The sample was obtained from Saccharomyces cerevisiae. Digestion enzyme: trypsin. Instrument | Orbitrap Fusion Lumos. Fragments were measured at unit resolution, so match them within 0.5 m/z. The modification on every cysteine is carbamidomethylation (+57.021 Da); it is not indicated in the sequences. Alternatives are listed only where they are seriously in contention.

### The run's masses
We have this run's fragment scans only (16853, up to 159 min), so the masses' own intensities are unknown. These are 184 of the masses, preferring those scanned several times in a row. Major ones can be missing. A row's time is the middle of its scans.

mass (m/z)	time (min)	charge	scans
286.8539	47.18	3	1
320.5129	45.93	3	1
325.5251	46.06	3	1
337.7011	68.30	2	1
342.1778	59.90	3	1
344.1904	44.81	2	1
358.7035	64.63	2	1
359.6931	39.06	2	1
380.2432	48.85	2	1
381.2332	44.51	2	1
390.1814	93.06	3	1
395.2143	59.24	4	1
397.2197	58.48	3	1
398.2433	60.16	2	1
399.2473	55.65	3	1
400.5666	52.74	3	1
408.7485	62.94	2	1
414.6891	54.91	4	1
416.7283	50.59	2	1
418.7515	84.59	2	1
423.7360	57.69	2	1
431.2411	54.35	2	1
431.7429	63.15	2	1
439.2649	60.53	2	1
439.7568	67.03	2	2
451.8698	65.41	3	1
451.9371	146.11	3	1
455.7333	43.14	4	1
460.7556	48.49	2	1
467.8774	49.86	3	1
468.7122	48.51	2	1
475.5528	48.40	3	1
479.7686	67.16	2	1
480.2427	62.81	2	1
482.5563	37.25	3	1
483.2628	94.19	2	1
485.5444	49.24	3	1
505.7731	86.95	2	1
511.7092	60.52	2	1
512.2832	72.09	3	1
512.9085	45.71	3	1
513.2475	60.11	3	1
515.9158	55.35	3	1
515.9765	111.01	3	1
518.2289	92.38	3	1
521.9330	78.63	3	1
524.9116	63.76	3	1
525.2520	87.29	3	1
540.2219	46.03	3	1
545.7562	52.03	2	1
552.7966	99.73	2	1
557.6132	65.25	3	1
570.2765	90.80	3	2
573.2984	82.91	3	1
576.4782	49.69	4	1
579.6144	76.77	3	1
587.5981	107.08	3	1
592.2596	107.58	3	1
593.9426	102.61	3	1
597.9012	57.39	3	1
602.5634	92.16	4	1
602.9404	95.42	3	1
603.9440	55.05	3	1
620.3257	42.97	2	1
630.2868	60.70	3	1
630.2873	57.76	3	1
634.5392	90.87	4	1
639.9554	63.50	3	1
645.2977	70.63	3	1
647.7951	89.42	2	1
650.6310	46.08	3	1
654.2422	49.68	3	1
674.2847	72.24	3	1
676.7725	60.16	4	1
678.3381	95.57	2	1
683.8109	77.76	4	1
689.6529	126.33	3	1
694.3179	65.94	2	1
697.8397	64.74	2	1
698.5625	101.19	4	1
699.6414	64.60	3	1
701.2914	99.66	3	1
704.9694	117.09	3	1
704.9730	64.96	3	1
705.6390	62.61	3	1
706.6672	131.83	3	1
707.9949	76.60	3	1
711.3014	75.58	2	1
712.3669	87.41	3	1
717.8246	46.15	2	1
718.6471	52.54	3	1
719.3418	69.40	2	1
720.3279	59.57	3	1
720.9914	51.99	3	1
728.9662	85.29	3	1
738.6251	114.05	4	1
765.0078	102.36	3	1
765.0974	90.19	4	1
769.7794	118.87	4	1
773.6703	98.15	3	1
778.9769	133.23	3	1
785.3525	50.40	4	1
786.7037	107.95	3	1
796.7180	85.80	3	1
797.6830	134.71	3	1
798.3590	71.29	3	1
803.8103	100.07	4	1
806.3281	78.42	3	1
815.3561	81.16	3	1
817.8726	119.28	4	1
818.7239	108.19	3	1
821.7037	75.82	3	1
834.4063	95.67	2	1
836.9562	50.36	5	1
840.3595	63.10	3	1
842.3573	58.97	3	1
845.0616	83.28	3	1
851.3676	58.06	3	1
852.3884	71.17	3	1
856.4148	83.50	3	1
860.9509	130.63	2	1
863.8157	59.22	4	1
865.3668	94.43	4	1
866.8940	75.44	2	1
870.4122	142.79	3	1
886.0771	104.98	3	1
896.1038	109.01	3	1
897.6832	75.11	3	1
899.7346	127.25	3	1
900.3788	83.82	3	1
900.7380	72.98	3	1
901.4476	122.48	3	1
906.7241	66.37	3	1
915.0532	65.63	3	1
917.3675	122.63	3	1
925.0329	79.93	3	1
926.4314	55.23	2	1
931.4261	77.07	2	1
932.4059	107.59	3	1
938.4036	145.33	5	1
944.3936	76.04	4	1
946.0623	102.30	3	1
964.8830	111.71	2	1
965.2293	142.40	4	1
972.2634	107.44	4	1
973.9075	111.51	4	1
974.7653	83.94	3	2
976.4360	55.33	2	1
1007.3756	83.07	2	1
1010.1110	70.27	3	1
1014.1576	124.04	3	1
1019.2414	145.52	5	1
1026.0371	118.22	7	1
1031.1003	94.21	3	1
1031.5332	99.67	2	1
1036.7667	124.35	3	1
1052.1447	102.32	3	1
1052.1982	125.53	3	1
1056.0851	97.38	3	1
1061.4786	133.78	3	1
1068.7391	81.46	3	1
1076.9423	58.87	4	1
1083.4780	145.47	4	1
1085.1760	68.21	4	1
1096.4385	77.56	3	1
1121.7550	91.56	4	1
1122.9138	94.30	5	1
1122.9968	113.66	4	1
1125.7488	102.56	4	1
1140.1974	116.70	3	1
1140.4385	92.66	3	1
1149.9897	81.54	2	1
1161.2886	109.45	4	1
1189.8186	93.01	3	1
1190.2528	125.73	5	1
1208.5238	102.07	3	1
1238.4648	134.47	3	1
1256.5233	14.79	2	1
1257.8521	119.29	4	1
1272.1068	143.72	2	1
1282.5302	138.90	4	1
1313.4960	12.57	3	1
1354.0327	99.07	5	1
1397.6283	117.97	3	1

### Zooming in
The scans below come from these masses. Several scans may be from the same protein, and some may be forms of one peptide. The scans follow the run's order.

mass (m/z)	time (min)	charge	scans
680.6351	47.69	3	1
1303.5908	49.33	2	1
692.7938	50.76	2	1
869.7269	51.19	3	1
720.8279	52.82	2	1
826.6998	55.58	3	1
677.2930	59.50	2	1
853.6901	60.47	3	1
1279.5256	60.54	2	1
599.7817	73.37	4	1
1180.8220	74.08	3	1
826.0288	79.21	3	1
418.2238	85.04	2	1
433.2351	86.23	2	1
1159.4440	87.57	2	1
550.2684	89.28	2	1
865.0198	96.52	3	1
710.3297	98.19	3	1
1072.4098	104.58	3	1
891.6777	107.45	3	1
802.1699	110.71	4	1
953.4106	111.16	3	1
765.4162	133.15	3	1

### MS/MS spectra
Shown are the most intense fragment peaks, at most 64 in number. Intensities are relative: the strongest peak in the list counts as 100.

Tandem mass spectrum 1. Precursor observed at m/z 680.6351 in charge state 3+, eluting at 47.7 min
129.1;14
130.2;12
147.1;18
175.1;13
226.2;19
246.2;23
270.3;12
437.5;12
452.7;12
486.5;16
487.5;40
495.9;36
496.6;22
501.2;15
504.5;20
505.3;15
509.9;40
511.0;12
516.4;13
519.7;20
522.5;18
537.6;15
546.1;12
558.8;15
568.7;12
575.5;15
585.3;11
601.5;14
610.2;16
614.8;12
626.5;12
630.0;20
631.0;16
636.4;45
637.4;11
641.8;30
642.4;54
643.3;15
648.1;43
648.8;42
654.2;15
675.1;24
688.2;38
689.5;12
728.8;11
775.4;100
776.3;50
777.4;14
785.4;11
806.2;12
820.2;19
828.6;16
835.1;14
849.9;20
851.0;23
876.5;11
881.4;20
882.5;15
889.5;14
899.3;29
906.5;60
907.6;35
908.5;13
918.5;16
Candidate peptides:
  ENANS[+79.9663]RSSAHMSSNAIQR, 0.45
  ENANSRSS[+79.9663]AHMSSNAIQR, 0.30
  ENANSRS[+79.9663]SAHMSSNAIQR, 0.20
From: Cell division control protein 10 (CDC10, P25342)
Marked peaks (best match):
175.1 → y1
487.5 → y4
509.9 → b15-H3PO4+++
522.5 → y9++
601.5 → y11++ or y5
648.1 → p-H3PO4+++
688.2 → y6
775.4 → y7
776.3 → y7 M+1
899.3 → y16++ or b9-H3PO4
906.5 → y8
907.6 → y8 M+1

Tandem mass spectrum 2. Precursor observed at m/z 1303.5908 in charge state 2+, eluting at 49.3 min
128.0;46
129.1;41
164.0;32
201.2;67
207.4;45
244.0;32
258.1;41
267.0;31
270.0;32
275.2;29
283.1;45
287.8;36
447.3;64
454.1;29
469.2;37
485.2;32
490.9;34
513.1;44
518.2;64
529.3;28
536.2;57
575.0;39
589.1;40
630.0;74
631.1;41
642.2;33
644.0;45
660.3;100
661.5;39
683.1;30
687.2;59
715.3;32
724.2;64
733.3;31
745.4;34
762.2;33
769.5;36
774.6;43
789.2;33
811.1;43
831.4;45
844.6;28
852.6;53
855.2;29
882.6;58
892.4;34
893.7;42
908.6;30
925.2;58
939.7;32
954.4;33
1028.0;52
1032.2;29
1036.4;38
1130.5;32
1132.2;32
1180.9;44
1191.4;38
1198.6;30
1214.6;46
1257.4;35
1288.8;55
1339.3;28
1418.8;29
Candidate peptides:
  AAEAGETGAATSATEGDNNNNAAAGDKK, 0.90
From: ATP-dependent RNA helicase SUB2 (SUB2, A6ZXP4)
Marked peaks:
244.0 → a3
275.2 → y2
447.3 → y4
518.2 → y5
529.3 → b6
589.1 → y6
630.0 → b7
660.3 → y7
687.2 → b8
774.6 → y8
925.2 → y19++

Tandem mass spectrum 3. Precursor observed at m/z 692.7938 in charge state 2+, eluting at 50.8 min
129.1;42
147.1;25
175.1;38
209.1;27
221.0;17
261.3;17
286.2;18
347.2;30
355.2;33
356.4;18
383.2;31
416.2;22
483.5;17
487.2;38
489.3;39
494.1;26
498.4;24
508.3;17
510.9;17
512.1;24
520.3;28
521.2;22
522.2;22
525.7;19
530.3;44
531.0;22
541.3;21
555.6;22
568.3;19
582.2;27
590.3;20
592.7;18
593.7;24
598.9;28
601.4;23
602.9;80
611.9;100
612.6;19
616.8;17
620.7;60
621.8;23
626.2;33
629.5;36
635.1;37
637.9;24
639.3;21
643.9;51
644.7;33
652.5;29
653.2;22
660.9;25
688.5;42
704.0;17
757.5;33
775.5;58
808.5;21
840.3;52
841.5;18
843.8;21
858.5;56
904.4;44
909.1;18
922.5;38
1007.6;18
Candidate peptides:
  SS[+79.9663]AHM[+15.9949]SSNAIQR, 0.40
  S[+79.9663]SAHM[+15.9949]SSNAIQR, 0.40
  SSAHM[+15.9949]S[+79.9663]SNAIQR, 0.15
From: Cell division control protein 10 (CDC10, P25342)
Marked peaks (best match):
175.1 → y1
286.2 → y2-NH3
416.2 → y3
487.2 → y4
512.1 → b5-H3PO4
530.3 → y9++
582.2 → a5
601.4 → y5
643.9 → p-H3PO4++
688.5 → y6
775.5 → y7
922.5 → y8

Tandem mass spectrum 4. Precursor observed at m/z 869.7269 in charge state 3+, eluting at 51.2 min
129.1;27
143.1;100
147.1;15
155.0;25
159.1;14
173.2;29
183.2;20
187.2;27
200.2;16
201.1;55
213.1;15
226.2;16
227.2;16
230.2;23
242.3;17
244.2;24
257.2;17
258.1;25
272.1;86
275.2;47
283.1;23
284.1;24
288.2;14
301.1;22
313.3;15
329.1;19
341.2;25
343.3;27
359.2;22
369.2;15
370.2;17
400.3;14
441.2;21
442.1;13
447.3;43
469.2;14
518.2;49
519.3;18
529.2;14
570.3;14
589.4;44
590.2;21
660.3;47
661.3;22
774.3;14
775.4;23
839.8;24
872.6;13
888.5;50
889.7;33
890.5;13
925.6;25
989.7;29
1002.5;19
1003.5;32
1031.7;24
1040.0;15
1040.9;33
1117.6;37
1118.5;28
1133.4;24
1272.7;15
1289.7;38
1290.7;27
Candidate peptides:
  AAEAGETGAATSATEGDNN[+0.9840]NNAAAGDKK, 0.45
  AAEAGETGAATSATEGDN[+0.9840]NNNAAAGDKK, 0.30
  AAEAGETGAATSATEGDNNNN[+0.9840]AAAGDKK, 0.15
  AAEAGETGAATSATEGDNNN[+0.9840]NAAAGDKK, 0.05
From: ATP-dependent RNA helicase SUB2 (SUB2, A6ZXP4)
Marked peaks (best match):
129.1 → y1-H2O
143.1 → b2
147.1 → y1
244.2 → a3
257.2 → y2-H2O
272.1 → b3
275.2 → y2
343.3 → b4
400.3 → b5
447.3 → y4
518.2 → y5
519.3 → y5 M+1
529.2 → b6
589.4 → y6
590.2 → y6 M+1
660.3 → y7
661.3 → y7 M+1
774.3 → y8
888.5 → y9
889.7 → y9 M+1
925.6 → y19++
989.7 → y21++
1003.5 → y10
1040.0 → y22++
1117.6 → y11
1118.5 → y11 M+1
1133.4 → y24++
1289.7 → y13
1290.7 → y13 M+1

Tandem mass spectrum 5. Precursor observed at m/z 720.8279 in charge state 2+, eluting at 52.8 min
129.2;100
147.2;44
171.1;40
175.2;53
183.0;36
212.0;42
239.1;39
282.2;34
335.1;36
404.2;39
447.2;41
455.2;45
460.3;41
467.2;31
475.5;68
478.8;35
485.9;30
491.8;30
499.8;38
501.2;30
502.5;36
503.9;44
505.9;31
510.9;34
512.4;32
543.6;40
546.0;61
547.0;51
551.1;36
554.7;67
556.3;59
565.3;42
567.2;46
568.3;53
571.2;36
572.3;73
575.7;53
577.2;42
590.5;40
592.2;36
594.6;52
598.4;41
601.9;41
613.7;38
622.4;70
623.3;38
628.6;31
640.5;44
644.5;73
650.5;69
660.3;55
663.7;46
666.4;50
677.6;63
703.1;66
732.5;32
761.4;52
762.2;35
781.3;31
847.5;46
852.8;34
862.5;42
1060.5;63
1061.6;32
Candidate peptides:
  QAT[+79.9663]PTTTAAANGEK, 0.98
From: Translation initiation factor eIF2B subunit delta (GCD2, P12754)
Marked peaks:
147.2 → y1
447.2 → y4
501.2 → y5-NH3
660.3 → y7
761.4 → y8
781.3 → b7
862.5 → y9
1060.5 → y11
1061.6 → y11 M+1

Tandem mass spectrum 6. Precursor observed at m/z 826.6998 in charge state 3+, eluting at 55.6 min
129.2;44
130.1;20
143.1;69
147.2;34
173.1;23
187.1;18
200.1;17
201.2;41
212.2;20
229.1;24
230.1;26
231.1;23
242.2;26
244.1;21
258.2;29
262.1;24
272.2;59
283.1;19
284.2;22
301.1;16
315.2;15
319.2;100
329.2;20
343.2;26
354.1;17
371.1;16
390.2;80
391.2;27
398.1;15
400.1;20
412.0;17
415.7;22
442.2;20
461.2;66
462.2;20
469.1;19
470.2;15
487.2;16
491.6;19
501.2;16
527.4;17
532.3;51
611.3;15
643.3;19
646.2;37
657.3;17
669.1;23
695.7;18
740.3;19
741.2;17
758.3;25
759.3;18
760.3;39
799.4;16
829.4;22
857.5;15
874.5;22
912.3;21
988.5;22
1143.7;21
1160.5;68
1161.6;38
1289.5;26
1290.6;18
Against scan 2, this peptide measures about 128.09 Da lighter. Shifted by that mass: scan 2's y2 to 147.2 (y1 here), y4 to 319.2 (y3 here), y5 to 390.2 (y4 here), y6 to 461.2 (y5 here), y7 to 532.3 (y6 here).
Candidate peptides:
  AAEAGETGAATSATEGDNNNNAAAGDK, 0.99
From: ATP-dependent RNA helicase SUB2 (SUB2, A6ZXP4)
Marked peaks:
129.2 → y1-H2O
143.1 → b2
147.2 → y1
244.1 → a3 or y2-H2O
262.1 → y2
272.2 → b3
315.2 → a4
319.2 → y3
343.2 → b4
390.2 → y4
391.2 → y4 M+1
400.1 → b5
461.2 → y5
462.2 → y5 M+1
532.3 → y6
646.2 → y7
695.7 → y14++
740.3 → b9-H2O
758.3 → b9
760.3 → y8
829.4 → b10
874.5 → y9
912.3 → b11-H2O
988.5 → y10
1160.5 → y12
1161.6 → y12 M+1
1289.5 → y13
1290.6 → y13 M+1

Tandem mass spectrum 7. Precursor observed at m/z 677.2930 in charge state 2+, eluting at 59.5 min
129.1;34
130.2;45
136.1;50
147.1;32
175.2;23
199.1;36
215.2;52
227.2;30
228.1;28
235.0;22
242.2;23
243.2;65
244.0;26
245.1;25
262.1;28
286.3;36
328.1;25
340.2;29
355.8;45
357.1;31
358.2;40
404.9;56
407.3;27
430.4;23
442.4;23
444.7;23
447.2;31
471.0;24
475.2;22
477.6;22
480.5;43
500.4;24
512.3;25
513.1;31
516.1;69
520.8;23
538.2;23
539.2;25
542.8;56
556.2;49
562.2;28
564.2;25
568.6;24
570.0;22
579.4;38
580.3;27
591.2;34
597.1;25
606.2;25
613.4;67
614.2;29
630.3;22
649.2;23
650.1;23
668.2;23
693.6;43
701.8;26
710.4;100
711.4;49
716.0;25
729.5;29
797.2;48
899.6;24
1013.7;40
Candidate peptides:
  IEDTSPPS[+79.9663]ANSR, 0.90
From: Ino eighty subunit 4 (IES4, Q08561)
Marked peaks:
175.2 → y1
215.2 → a2
243.2 → b2
262.1 → y2
340.2 → b3-H2O
358.2 → b3
404.9 → y7++
447.2 → y4
613.4 → y6-H3PO4
668.2 → p-H2O++
710.4 → y7-H3PO4

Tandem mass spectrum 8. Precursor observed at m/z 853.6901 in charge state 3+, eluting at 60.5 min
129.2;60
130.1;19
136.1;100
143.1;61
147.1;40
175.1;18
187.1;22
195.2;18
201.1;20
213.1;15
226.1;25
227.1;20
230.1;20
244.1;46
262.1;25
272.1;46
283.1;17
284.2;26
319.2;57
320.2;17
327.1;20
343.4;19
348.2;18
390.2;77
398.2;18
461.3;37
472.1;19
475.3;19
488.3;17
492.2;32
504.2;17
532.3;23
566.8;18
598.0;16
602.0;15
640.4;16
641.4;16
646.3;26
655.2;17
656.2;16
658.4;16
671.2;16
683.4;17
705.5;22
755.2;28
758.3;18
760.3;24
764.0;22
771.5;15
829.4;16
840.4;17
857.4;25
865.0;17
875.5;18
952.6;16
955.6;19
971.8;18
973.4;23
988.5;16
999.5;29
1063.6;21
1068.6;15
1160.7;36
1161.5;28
Candidate peptides:
  AAEAGETGAATS[+79.9663]ATEGDNNNNAAAGDK selected as M+1, 0.40
  AAEAGETGAAT[+79.9663]SATEGDNNNNAAAGDK selected as M+1, 0.30
  AAEAGETGAATSAT[+79.9663]EGDNNNNAAAGDK selected as M+1, 0.25
From: ATP-dependent RNA helicase SUB2 (SUB2, A6ZXP4)
Marked peaks (best match):
129.2 → y1-H2O
143.1 → b2
147.1 → y1
244.1 → a3
262.1 → y2
272.1 → b3
319.2 → y3
390.2 → y4
461.3 → y5
532.3 → y6
646.3 → y7
758.3 → b9
760.3 → y8
829.4 → b10
857.4 → y9-NH3
988.5 → y10
999.5 → b12-H3PO4
1160.7 → y12
1161.5 → y12 M+1

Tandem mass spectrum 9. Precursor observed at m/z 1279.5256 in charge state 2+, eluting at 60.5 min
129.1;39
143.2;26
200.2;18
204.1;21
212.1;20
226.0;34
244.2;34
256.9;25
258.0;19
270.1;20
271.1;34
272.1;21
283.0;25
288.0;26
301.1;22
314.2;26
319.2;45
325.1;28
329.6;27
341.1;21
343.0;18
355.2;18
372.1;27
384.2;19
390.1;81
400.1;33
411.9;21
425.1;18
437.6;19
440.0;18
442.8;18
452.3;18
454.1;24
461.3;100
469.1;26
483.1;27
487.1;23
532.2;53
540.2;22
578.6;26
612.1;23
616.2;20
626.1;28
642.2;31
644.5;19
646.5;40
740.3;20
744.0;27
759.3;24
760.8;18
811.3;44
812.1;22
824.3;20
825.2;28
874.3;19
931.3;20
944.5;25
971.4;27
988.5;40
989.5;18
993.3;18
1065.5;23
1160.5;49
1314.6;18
Candidate peptides:
  AAEAGET[+79.9663]GAATSATEGDNNNNAAAGDK, 0.40
  AAEAGETGAATS[+79.9663]ATEGDNNNNAAAGDK, 0.25
  AAEAGETGAAT[+79.9663]SATEGDNNNNAAAGDK, 0.15
  AAEAGETGAATSAT[+79.9663]EGDNNNNAAAGDK, 0.15
From: ATP-dependent RNA helicase SUB2 (SUB2, A6ZXP4)
Marked peaks (best match):
129.1 → y1-H2O
143.2 → b2
244.2 → a3
301.1 → y3-H2O
319.2 → y3
325.1 → b4-H2O
343.0 → b4
372.1 → a5 or y4-H2O
390.1 → y4
400.1 → b5
461.3 → y5
532.2 → y6
646.5 → y7
740.3 → b9-H3PO4
811.3 → b10-H3PO4
812.1 → b10-H3PO4 M+1
874.3 → y9
971.4 → y10-NH3
988.5 → y10
989.5 → y10 M+1
1160.5 → y12

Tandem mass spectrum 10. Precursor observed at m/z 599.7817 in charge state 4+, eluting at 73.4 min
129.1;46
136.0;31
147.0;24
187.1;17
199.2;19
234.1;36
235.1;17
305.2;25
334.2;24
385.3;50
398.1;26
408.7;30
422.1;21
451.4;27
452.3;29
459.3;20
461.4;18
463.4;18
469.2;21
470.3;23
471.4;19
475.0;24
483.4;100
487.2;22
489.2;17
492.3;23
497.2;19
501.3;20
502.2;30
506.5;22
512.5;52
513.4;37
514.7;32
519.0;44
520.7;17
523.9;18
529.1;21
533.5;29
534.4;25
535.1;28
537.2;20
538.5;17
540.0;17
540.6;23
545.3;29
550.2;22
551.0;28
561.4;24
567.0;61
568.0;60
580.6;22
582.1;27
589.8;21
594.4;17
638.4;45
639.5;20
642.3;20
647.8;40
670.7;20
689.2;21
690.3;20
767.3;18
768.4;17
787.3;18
Candidate peptides:
  NQTIHVYKPDGCESEADFASK, 0.99
From: Phosphoadenosine phosphosulfate reductase (MET16, P18408)
Marked peaks:
129.1 → y1-H2O
136.0 → imm. Y
147.0 → y1
234.1 → y2
305.2 → y3
452.3 → y4
550.2 → y5-NH3
594.4 → b5
638.4 → y6
639.5 → y6 M+1
767.3 → y7

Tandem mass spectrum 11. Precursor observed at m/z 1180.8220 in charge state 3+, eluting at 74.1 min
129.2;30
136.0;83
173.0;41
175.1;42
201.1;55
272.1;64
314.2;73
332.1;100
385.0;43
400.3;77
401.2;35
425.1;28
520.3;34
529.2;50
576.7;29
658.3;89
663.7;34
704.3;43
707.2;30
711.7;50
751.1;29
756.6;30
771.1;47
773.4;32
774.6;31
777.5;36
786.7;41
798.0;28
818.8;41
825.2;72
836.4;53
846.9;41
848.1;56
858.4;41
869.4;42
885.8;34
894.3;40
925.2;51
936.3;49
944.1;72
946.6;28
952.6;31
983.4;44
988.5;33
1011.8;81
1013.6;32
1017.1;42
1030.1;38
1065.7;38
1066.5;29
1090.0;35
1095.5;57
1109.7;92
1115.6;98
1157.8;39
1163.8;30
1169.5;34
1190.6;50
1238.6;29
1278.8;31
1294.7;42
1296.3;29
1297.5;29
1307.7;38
Candidate peptides:
  CFFNS[+79.9663]LGGLNQCSHSNSCKAYQNAS[+79.9663]NVTSK, 0.10
  CFFNS[+79.9663]LGGLNQCSHSNSCKAYQNASNVTS[+79.9663]K, 0.10
  CFFNS[+79.9663]LGGLNQCSHSNSCKAYQNASNVT[+79.9663]SK, 0.05
  CFFNSLGGLNQCSHSNSCKAYQNAS[+79.9663]NVTS[+79.9663]K, 0.05
  other, 0.70
From: Stationary phase protein 5 (SPG5, P42933), if the peptide is right
Marked peaks (best match):
129.2 → y1-H2O
136.0 → imm. Y
425.1 → b6++
952.6 → b16++
988.5 → y17++
1190.6 → b10
1297.5 → y24-H3PO4++

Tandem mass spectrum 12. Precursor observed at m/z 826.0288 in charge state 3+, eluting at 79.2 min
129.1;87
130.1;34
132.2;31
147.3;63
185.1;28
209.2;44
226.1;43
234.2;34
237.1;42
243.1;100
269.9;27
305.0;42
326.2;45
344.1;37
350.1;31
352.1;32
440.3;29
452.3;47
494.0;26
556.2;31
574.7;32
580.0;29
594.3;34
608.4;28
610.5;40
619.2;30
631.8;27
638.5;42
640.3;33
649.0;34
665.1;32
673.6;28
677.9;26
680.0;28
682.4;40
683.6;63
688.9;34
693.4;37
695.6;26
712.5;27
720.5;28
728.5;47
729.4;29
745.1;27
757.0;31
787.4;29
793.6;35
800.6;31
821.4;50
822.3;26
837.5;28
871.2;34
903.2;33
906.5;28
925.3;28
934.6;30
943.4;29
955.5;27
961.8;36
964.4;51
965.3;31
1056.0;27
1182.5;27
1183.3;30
Against scan 10, this peptide measures about 79.97 Da heavier. Recurring here: scan 10's b5, y1, y2, y3, y4 and y6.
Candidate peptides:
  NQTIHVYKPDGCES[+79.9663]EADFASK, 0.98
From: Phosphoadenosine phosphosulfate reductase (MET16, P18408)
Marked peaks:
129.1 → y1-H2O
147.3 → y1
234.2 → y2
243.1 → b2
305.0 → y3
344.1 → b3
440.3 → b4-NH3
452.3 → y4
594.3 → b5
638.5 → y6
693.4 → b6
793.6 → p-H3PO4+++
871.2 → b15-H3PO4++
906.5 → b16-H3PO4++
934.6 → y8
955.5 → b16++
1182.5 → y11-H3PO4

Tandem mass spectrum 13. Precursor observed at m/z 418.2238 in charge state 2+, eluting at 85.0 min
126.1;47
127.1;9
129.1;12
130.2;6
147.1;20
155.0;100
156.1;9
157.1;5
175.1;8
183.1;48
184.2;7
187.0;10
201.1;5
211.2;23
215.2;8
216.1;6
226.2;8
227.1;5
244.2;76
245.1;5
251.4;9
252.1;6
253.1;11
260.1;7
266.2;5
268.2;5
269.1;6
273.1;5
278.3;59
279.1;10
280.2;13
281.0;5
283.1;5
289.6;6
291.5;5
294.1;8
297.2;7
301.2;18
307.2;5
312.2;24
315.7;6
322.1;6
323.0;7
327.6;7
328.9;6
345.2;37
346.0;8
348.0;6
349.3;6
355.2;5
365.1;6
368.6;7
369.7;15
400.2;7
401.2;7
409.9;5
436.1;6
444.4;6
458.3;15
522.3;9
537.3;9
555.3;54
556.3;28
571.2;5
Candidate peptides:
  VT[+79.9663]PLTPK, 0.45
  S[+79.9663]LPITPK, 0.45
Marked peaks (best match):
129.1 → y1-H2O
147.1 → y1
183.1 → b2-H3PO4
226.2 → y2-H2O
244.2 → y2
253.1 → a2
278.3 → y5++
280.2 → b3-H3PO4
345.2 → y3
458.3 → y4
555.3 → y5

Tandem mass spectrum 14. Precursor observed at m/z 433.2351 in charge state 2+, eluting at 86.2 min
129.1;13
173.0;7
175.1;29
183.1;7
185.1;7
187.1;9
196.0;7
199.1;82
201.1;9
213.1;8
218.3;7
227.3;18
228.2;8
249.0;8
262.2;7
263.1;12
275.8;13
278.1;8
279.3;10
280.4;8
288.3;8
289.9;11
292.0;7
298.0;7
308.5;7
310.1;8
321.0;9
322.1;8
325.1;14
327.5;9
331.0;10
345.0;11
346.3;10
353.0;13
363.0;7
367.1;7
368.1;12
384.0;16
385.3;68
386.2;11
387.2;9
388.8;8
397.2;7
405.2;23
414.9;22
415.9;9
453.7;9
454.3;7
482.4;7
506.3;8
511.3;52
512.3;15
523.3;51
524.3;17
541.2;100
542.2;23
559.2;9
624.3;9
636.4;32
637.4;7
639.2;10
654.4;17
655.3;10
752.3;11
Candidate peptides:
  LLSS[+79.9663]PLR, 0.70
  LLS[+79.9663]SPLR, 0.25
From: Protein NBA1 (NBA1, Q08229)
Marked peaks (best match):
175.1 → y1
199.1 → a2
227.3 → b2
288.3 → y2
385.3 → y3
386.2 → y3 M+1
454.3 → y4-H3PO4
541.2 → y5-H3PO4
542.2 → y5-H3PO4 M+1
639.2 → y5
654.4 → y6-H3PO4
752.3 → y6

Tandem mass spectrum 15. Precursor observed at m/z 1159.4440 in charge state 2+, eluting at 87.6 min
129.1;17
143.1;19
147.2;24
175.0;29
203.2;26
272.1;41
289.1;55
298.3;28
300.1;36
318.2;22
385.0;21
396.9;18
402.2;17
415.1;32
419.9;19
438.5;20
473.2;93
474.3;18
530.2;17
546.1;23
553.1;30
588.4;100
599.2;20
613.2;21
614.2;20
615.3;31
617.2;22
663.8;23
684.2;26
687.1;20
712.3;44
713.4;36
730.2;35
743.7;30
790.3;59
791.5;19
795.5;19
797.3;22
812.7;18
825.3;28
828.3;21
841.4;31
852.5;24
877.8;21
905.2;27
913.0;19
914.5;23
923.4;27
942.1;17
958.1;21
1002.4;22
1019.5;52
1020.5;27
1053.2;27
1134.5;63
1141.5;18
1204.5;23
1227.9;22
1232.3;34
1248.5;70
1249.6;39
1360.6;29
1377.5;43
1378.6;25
Candidate peptides:
  LSDDDS[+79.9663]DIENDNDSDDAINR, 0.90
  LS[+79.9663]DDDSDIENDNDSDDAINR, 0.10
From: GSY2-interacting protein PIG2 (PIG2, P40187)
Marked peaks (best match):
175.0 → y1
289.1 → y2
298.3 → b3-H2O
402.2 → y3
473.2 → y4
474.3 → y4 M+1
546.1 → b5
588.4 → y5
615.3 → b6-H3PO4
730.2 → b7-H3PO4
790.3 → y7
828.3 → b7
905.2 → y8
923.4 → b8-H2O
1019.5 → y9
1020.5 → y9 M+1
1134.5 → y10
1248.5 → y11
1249.6 → y11 M+1
1360.6 → y12-NH3
1377.5 → y12
1378.6 → y12 M+1

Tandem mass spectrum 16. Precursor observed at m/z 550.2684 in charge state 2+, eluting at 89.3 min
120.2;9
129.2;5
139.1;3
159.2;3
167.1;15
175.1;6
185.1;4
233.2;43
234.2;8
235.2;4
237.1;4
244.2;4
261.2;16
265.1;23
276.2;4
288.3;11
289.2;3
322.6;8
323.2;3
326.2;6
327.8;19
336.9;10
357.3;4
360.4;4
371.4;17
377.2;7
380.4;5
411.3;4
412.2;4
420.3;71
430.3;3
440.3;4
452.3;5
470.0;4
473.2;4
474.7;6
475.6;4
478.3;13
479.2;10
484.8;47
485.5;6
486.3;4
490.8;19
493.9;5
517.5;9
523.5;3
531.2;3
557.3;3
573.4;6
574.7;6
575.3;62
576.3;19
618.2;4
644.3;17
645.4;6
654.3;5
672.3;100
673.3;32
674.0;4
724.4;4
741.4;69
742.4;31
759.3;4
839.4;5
Candidate peptides:
  LFPS[+79.9663]PTTTR, 0.99
From: Protein NBA1 (NBA1, Q08229)
Marked peaks:
120.2 → imm. F
175.1 → y1
233.2 → a2
261.2 → b2
276.2 → y2
288.3 → y5++
322.6 → y6-H3PO4++
371.4 → y7-H3PO4++
377.2 → y3
420.3 → y7++
478.3 → y4
557.3 → y5-H2O
575.3 → y5
576.3 → y5 M+1
644.3 → y6-H3PO4
645.4 → y6-H3PO4 M+1
724.4 → y6-H2O
741.4 → y7-H3PO4
839.4 → y7

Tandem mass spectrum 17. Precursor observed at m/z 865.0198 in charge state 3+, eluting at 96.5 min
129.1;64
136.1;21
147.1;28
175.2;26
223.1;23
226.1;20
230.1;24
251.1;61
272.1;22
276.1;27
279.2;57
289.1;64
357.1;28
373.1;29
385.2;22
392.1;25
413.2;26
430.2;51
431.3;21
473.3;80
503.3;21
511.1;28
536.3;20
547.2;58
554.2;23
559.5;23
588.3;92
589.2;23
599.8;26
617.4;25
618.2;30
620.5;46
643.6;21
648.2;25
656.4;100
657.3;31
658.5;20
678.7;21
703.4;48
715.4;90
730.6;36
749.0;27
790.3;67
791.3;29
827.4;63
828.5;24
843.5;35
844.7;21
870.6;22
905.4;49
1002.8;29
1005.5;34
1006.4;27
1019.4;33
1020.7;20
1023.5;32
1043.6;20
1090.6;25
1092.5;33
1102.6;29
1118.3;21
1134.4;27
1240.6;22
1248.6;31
Relative to scan 15, the neutral mass is about 275.16 Da heavier. Recurring here: that scan's y2, y4, y5, y7, y8, y9, y10 and y11.
Candidate peptides:
  FKLS[+79.9663]DDDSDIENDNDSDDAINR, 0.75
  FKLSDDDS[+79.9663]DIENDNDSDDAINR, 0.20
From: GSY2-interacting protein PIG2 (PIG2, P40187)
Marked peaks (best match):
175.2 → y1
230.1 → b4-H3PO4++
272.1 → y2-NH3
276.1 → b2
289.1 → y2
473.3 → y4
503.3 → b9-H3PO4++
588.3 → y5
589.2 → y5 M+1
703.4 → y6
730.6 → b12++
790.3 → y7
791.3 → y7 M+1
905.4 → y8
1019.4 → y9
1134.4 → y10
1248.6 → y11

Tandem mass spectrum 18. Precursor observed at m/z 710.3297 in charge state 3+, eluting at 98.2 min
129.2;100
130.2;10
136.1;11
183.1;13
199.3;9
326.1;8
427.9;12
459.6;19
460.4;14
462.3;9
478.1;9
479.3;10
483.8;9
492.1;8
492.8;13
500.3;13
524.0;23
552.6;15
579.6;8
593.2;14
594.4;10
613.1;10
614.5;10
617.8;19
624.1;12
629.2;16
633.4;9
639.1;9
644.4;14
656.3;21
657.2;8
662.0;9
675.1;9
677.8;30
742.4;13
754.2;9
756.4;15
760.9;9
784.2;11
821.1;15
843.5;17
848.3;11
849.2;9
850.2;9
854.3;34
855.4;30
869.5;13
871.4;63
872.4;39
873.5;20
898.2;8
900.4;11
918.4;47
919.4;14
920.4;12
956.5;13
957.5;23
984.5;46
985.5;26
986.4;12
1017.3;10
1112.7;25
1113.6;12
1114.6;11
Candidate peptides:
  DLRVEEEIKPLDDM[+15.9949]DS[+79.9663]K selected as M+1, 0.99
From: Choline transporter (HNM1, P19807)
Marked peaks:
129.2 → y1-H2O
478.1 → y4-H3PO4
492.8 → b8++
524.0 → y9-H3PO4++
593.2 → y5-H3PO4
629.2 → y10++
662.0 → b11++
677.8 → p-H3PO4+++
742.4 → b6
854.3 → b7-NH3
871.4 → b7
918.4 → y8-H3PO4
984.5 → b8
985.5 → b8 M+1
1112.7 → b9
1113.6 → b9 M+1

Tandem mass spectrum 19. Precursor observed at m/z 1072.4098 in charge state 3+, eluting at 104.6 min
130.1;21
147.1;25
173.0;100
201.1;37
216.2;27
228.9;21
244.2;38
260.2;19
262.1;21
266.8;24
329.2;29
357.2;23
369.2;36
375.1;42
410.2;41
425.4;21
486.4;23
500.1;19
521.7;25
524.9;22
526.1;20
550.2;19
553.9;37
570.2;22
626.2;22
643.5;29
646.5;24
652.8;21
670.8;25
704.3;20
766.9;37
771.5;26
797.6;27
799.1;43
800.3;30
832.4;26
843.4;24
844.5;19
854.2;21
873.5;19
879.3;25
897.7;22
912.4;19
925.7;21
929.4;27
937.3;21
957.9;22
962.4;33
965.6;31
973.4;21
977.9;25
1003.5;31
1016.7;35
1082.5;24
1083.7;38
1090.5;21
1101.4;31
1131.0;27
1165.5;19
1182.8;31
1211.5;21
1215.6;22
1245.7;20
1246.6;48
Candidate peptides: unknown

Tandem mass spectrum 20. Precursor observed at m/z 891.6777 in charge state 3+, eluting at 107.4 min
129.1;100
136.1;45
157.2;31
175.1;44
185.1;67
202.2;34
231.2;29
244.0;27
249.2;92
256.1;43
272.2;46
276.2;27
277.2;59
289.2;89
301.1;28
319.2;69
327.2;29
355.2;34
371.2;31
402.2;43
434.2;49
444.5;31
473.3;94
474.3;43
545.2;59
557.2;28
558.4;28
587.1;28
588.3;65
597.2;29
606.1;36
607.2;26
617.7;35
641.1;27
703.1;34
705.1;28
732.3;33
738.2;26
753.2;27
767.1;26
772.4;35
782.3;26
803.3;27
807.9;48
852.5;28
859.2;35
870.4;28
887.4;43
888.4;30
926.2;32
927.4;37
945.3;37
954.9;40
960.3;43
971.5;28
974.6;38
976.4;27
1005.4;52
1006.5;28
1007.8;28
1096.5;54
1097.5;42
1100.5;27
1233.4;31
Against scan 15, the neutral mass is about 355.14 Da heavier. The peaks in common include that scan's y1, y2, y3, y4 and y5.
Candidate peptides:
  FKLS[+79.9663]DDDSDIENDNDS[+79.9663]DDAINR, 0.65
  FKLSDDDS[+79.9663]DIENDNDS[+79.9663]DDAINR, 0.35
From: GSY2-interacting protein PIG2 (PIG2, P40187)
Marked peaks (best match):
157.2 → y1-H2O
175.1 → y1
276.2 → b2
289.2 → y2
371.2 → b3-H2O
402.2 → y3
473.3 → y4
588.3 → y5
772.4 → y7-H3PO4
803.3 → b7-H3PO4
859.2 → p-H3PO4+++
870.4 → y7
1005.4 → b9-H3PO4
1006.5 → b9-H3PO4 M+1

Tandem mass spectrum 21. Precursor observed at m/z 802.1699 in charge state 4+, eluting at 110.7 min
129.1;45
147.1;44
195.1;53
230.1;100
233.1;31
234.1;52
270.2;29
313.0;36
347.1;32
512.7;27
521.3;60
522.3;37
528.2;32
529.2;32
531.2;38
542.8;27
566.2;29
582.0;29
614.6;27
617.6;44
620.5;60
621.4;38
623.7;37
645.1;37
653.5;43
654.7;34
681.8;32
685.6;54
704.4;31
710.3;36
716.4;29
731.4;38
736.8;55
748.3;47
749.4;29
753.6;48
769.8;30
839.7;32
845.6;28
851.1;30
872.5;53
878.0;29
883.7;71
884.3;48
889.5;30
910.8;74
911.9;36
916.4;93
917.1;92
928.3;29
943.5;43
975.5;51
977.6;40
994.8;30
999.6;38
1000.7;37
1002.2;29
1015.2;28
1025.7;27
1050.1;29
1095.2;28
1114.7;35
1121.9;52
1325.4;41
Candidate peptides:
  TQT[+79.9663]QPPSHLLSTSRSNTSLLNLQVSSLSK selected as M+1, 0.45
  TQTQPPS[+79.9663]HLLSTSRSNTSLLNLQVSSLSK selected as M+1, 0.15
  T[+79.9663]QTQPPSHLLSTSRSNTSLLNLQVSSLSK selected as M+1, 0.10
  TQTQPPSHLLS[+79.9663]TSRSNTSLLNLQVSSLSK selected as M+1, 0.10
  other, 0.20
From: ADP-ribosylation factor GTPase-activating protein effector protein 2 (AGE2, P40529)
Marked peaks (best match):
129.1 → y1-H2O
147.1 → y1
230.1 → b2
234.1 → y2
270.2 → b4++
347.1 → y3
521.3 → y5
620.5 → y6
748.3 → y7
749.4 → y7 M+1
851.1 → y24-H2O+++ or b15++
975.5 → y9
1050.1 → b19-H2O++

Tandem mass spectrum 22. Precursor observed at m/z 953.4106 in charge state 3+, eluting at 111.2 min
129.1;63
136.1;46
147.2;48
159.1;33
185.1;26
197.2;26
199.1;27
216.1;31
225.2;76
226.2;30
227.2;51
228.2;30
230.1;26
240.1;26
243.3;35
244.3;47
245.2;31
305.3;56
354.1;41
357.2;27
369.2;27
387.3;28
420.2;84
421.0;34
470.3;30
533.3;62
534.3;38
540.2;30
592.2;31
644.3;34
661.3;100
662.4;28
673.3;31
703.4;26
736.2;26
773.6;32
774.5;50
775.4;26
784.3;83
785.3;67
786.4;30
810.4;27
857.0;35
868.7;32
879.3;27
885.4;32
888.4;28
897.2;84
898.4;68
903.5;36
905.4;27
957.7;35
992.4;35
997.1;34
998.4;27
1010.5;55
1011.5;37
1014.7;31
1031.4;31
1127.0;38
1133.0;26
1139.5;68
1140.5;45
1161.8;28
Candidate peptides:
  SHEGEEDLLEYS[+79.9663]DNEQEIQIDASK, 0.80
  SHEGEEDLLEY[+79.9663]SDNEQEIQIDASK, 0.15
From: ATP-dependent RNA helicase SUB2 (SUB2, A6ZXP4)
Marked peaks (best match):
129.1 → y1-H2O
136.1 → imm. Y
147.2 → y1
197.2 → a2
225.2 → b2
305.3 → y3
354.1 → b3
420.2 → y4
533.3 → y5
540.2 → b5
661.3 → y6
662.4 → y6 M+1
774.5 → y7
775.4 → y7 M+1
784.3 → b7
879.3 → b8-H2O
897.2 → b8
903.5 → y8
905.4 → b15-H2O++
1010.5 → b9
1011.5 → b9 M+1
1031.4 → y9
1139.5 → b10
1140.5 → b10 M+1

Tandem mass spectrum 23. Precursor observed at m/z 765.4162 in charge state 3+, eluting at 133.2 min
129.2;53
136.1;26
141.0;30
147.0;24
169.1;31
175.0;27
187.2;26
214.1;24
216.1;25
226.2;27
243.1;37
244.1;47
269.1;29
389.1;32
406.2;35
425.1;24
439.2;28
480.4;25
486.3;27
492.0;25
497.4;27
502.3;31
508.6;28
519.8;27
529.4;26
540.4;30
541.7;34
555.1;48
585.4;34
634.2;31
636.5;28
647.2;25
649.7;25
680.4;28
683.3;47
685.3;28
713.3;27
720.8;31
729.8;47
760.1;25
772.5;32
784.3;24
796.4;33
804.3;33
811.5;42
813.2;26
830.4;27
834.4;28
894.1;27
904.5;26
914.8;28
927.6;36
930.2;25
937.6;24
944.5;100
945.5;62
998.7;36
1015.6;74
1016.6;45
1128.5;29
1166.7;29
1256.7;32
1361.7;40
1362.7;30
Candidate peptides:
  KTS[+79.9663]TGLQLEQLANTNLLTIR, 0.45
  KT[+79.9663]STGLQLEQLANTNLLTIR, 0.30
  KTST[+79.9663]GLQLEQLANTNLLTIR, 0.20
From: Uncharacterized RNA-binding protein YGR250C (YGR250C, P53316)
Marked peaks (best match):
175.0 → y1
389.1 → y3
406.2 → b8-H3PO4++
502.3 → y4
508.6 → y9++
519.8 → b9++
555.1 → b5
796.4 → b7
811.5 → b8-H3PO4
830.4 → y7
904.5 → b17-H3PO4++
944.5 → y8
945.5 → y8 M+1
1015.6 → y9
1016.6 → y9 M+1
1128.5 → y10
1166.7 → b10
1256.7 → y11

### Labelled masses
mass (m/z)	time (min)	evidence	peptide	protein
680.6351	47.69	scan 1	ENANS[+79.9663]RSSAHMSSNAIQR (site uncertain)	CDC10
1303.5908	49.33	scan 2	AAEAGETGAATSATEGDNNNNAAAGDKK	SUB2
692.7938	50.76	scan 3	SS[+79.9663]AHM[+15.9949]SSNAIQR (site uncertain)	CDC10
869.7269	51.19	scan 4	AAEAGETGAATSATEGDNN[+0.9840]NNAAAGDKK (site uncertain)	SUB2
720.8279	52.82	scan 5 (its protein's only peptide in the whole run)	QAT[+79.9663]PTTTAAANGEK	GCD2 (rests on one peptide)
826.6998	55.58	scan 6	AAEAGETGAATSATEGDNNNNAAAGDK	SUB2
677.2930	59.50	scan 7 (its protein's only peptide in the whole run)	IEDTSPPS[+79.9663]ANSR	IES4 (rests on one peptide)
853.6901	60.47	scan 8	AAEAGETGAATS[+79.9663]ATEGDNNNNAAAGDK selected as M+1 (site uncertain)	SUB2
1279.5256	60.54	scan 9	AAEAGET[+79.9663]GAATSATEGDNNNNAAAGDK (site uncertain)	SUB2
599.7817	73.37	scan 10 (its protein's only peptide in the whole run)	NQTIHVYKPDGCESEADFASK	MET16 (rests on one peptide)
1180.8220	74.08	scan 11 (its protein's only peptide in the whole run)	CFFNS[+79.9663]LGGLNQCSHSNSCKAYQNAS[+79.9663]NVTSK (only a guess)	SPG5, if the peptide is right (rests on one peptide)
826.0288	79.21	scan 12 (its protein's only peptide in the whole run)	NQTIHVYKPDGCES[+79.9663]EADFASK	MET16 (rests on one peptide)
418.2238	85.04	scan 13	VT[+79.9663]PLTPK (only a guess)	-
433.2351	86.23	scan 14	LLSS[+79.9663]PLR (site uncertain)	NBA1
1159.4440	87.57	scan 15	LSDDDS[+79.9663]DIENDNDSDDAINR (site uncertain)	PIG2
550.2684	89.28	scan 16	LFPS[+79.9663]PTTTR	NBA1
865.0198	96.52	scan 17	FKLS[+79.9663]DDDSDIENDNDSDDAINR (site uncertain)	PIG2
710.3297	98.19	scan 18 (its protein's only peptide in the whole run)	DLRVEEEIKPLDDM[+15.9949]DS[+79.9663]K selected as M+1	HNM1 (rests on one peptide)
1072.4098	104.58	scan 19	unlabelled	-
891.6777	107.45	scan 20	FKLS[+79.9663]DDDSDIENDNDS[+79.9663]DDAINR (site uncertain)	PIG2
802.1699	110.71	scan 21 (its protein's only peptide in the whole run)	TQT[+79.9663]QPPSHLLSTSRSNTSLLNLQVSSLSK selected as M+1 (site uncertain)	AGE2 (rests on one peptide)
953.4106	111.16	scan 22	SHEGEEDLLEYS[+79.9663]DNEQEIQIDASK (site uncertain)	SUB2
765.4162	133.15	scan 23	KTS[+79.9663]TGLQLEQLANTNLLTIR (site uncertain)	YGR250C

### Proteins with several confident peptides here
- Scans 1 and 3: 2 peptides of Cell division control protein 10 (CDC10, P25342). These scans cover residues 305-322 of its 322 residues.
- Scans 2, 4, 6, 8, 9 and 22: 3 peptides of ATP-dependent RNA helicase SUB2 (SUB2, A6ZXP4). These scans cover residues 2-53 of its 446 residues.
- Scans 14 and 16: 2 peptides of Protein NBA1 (NBA1, Q08229). These scans cover residues 35-43 and 191-197 of its 501 residues.
- Scans 15, 17 and 20: 2 peptides of GSY2-interacting protein PIG2 (PIG2, P40187). These scans cover residues 289-310 of its 538 residues.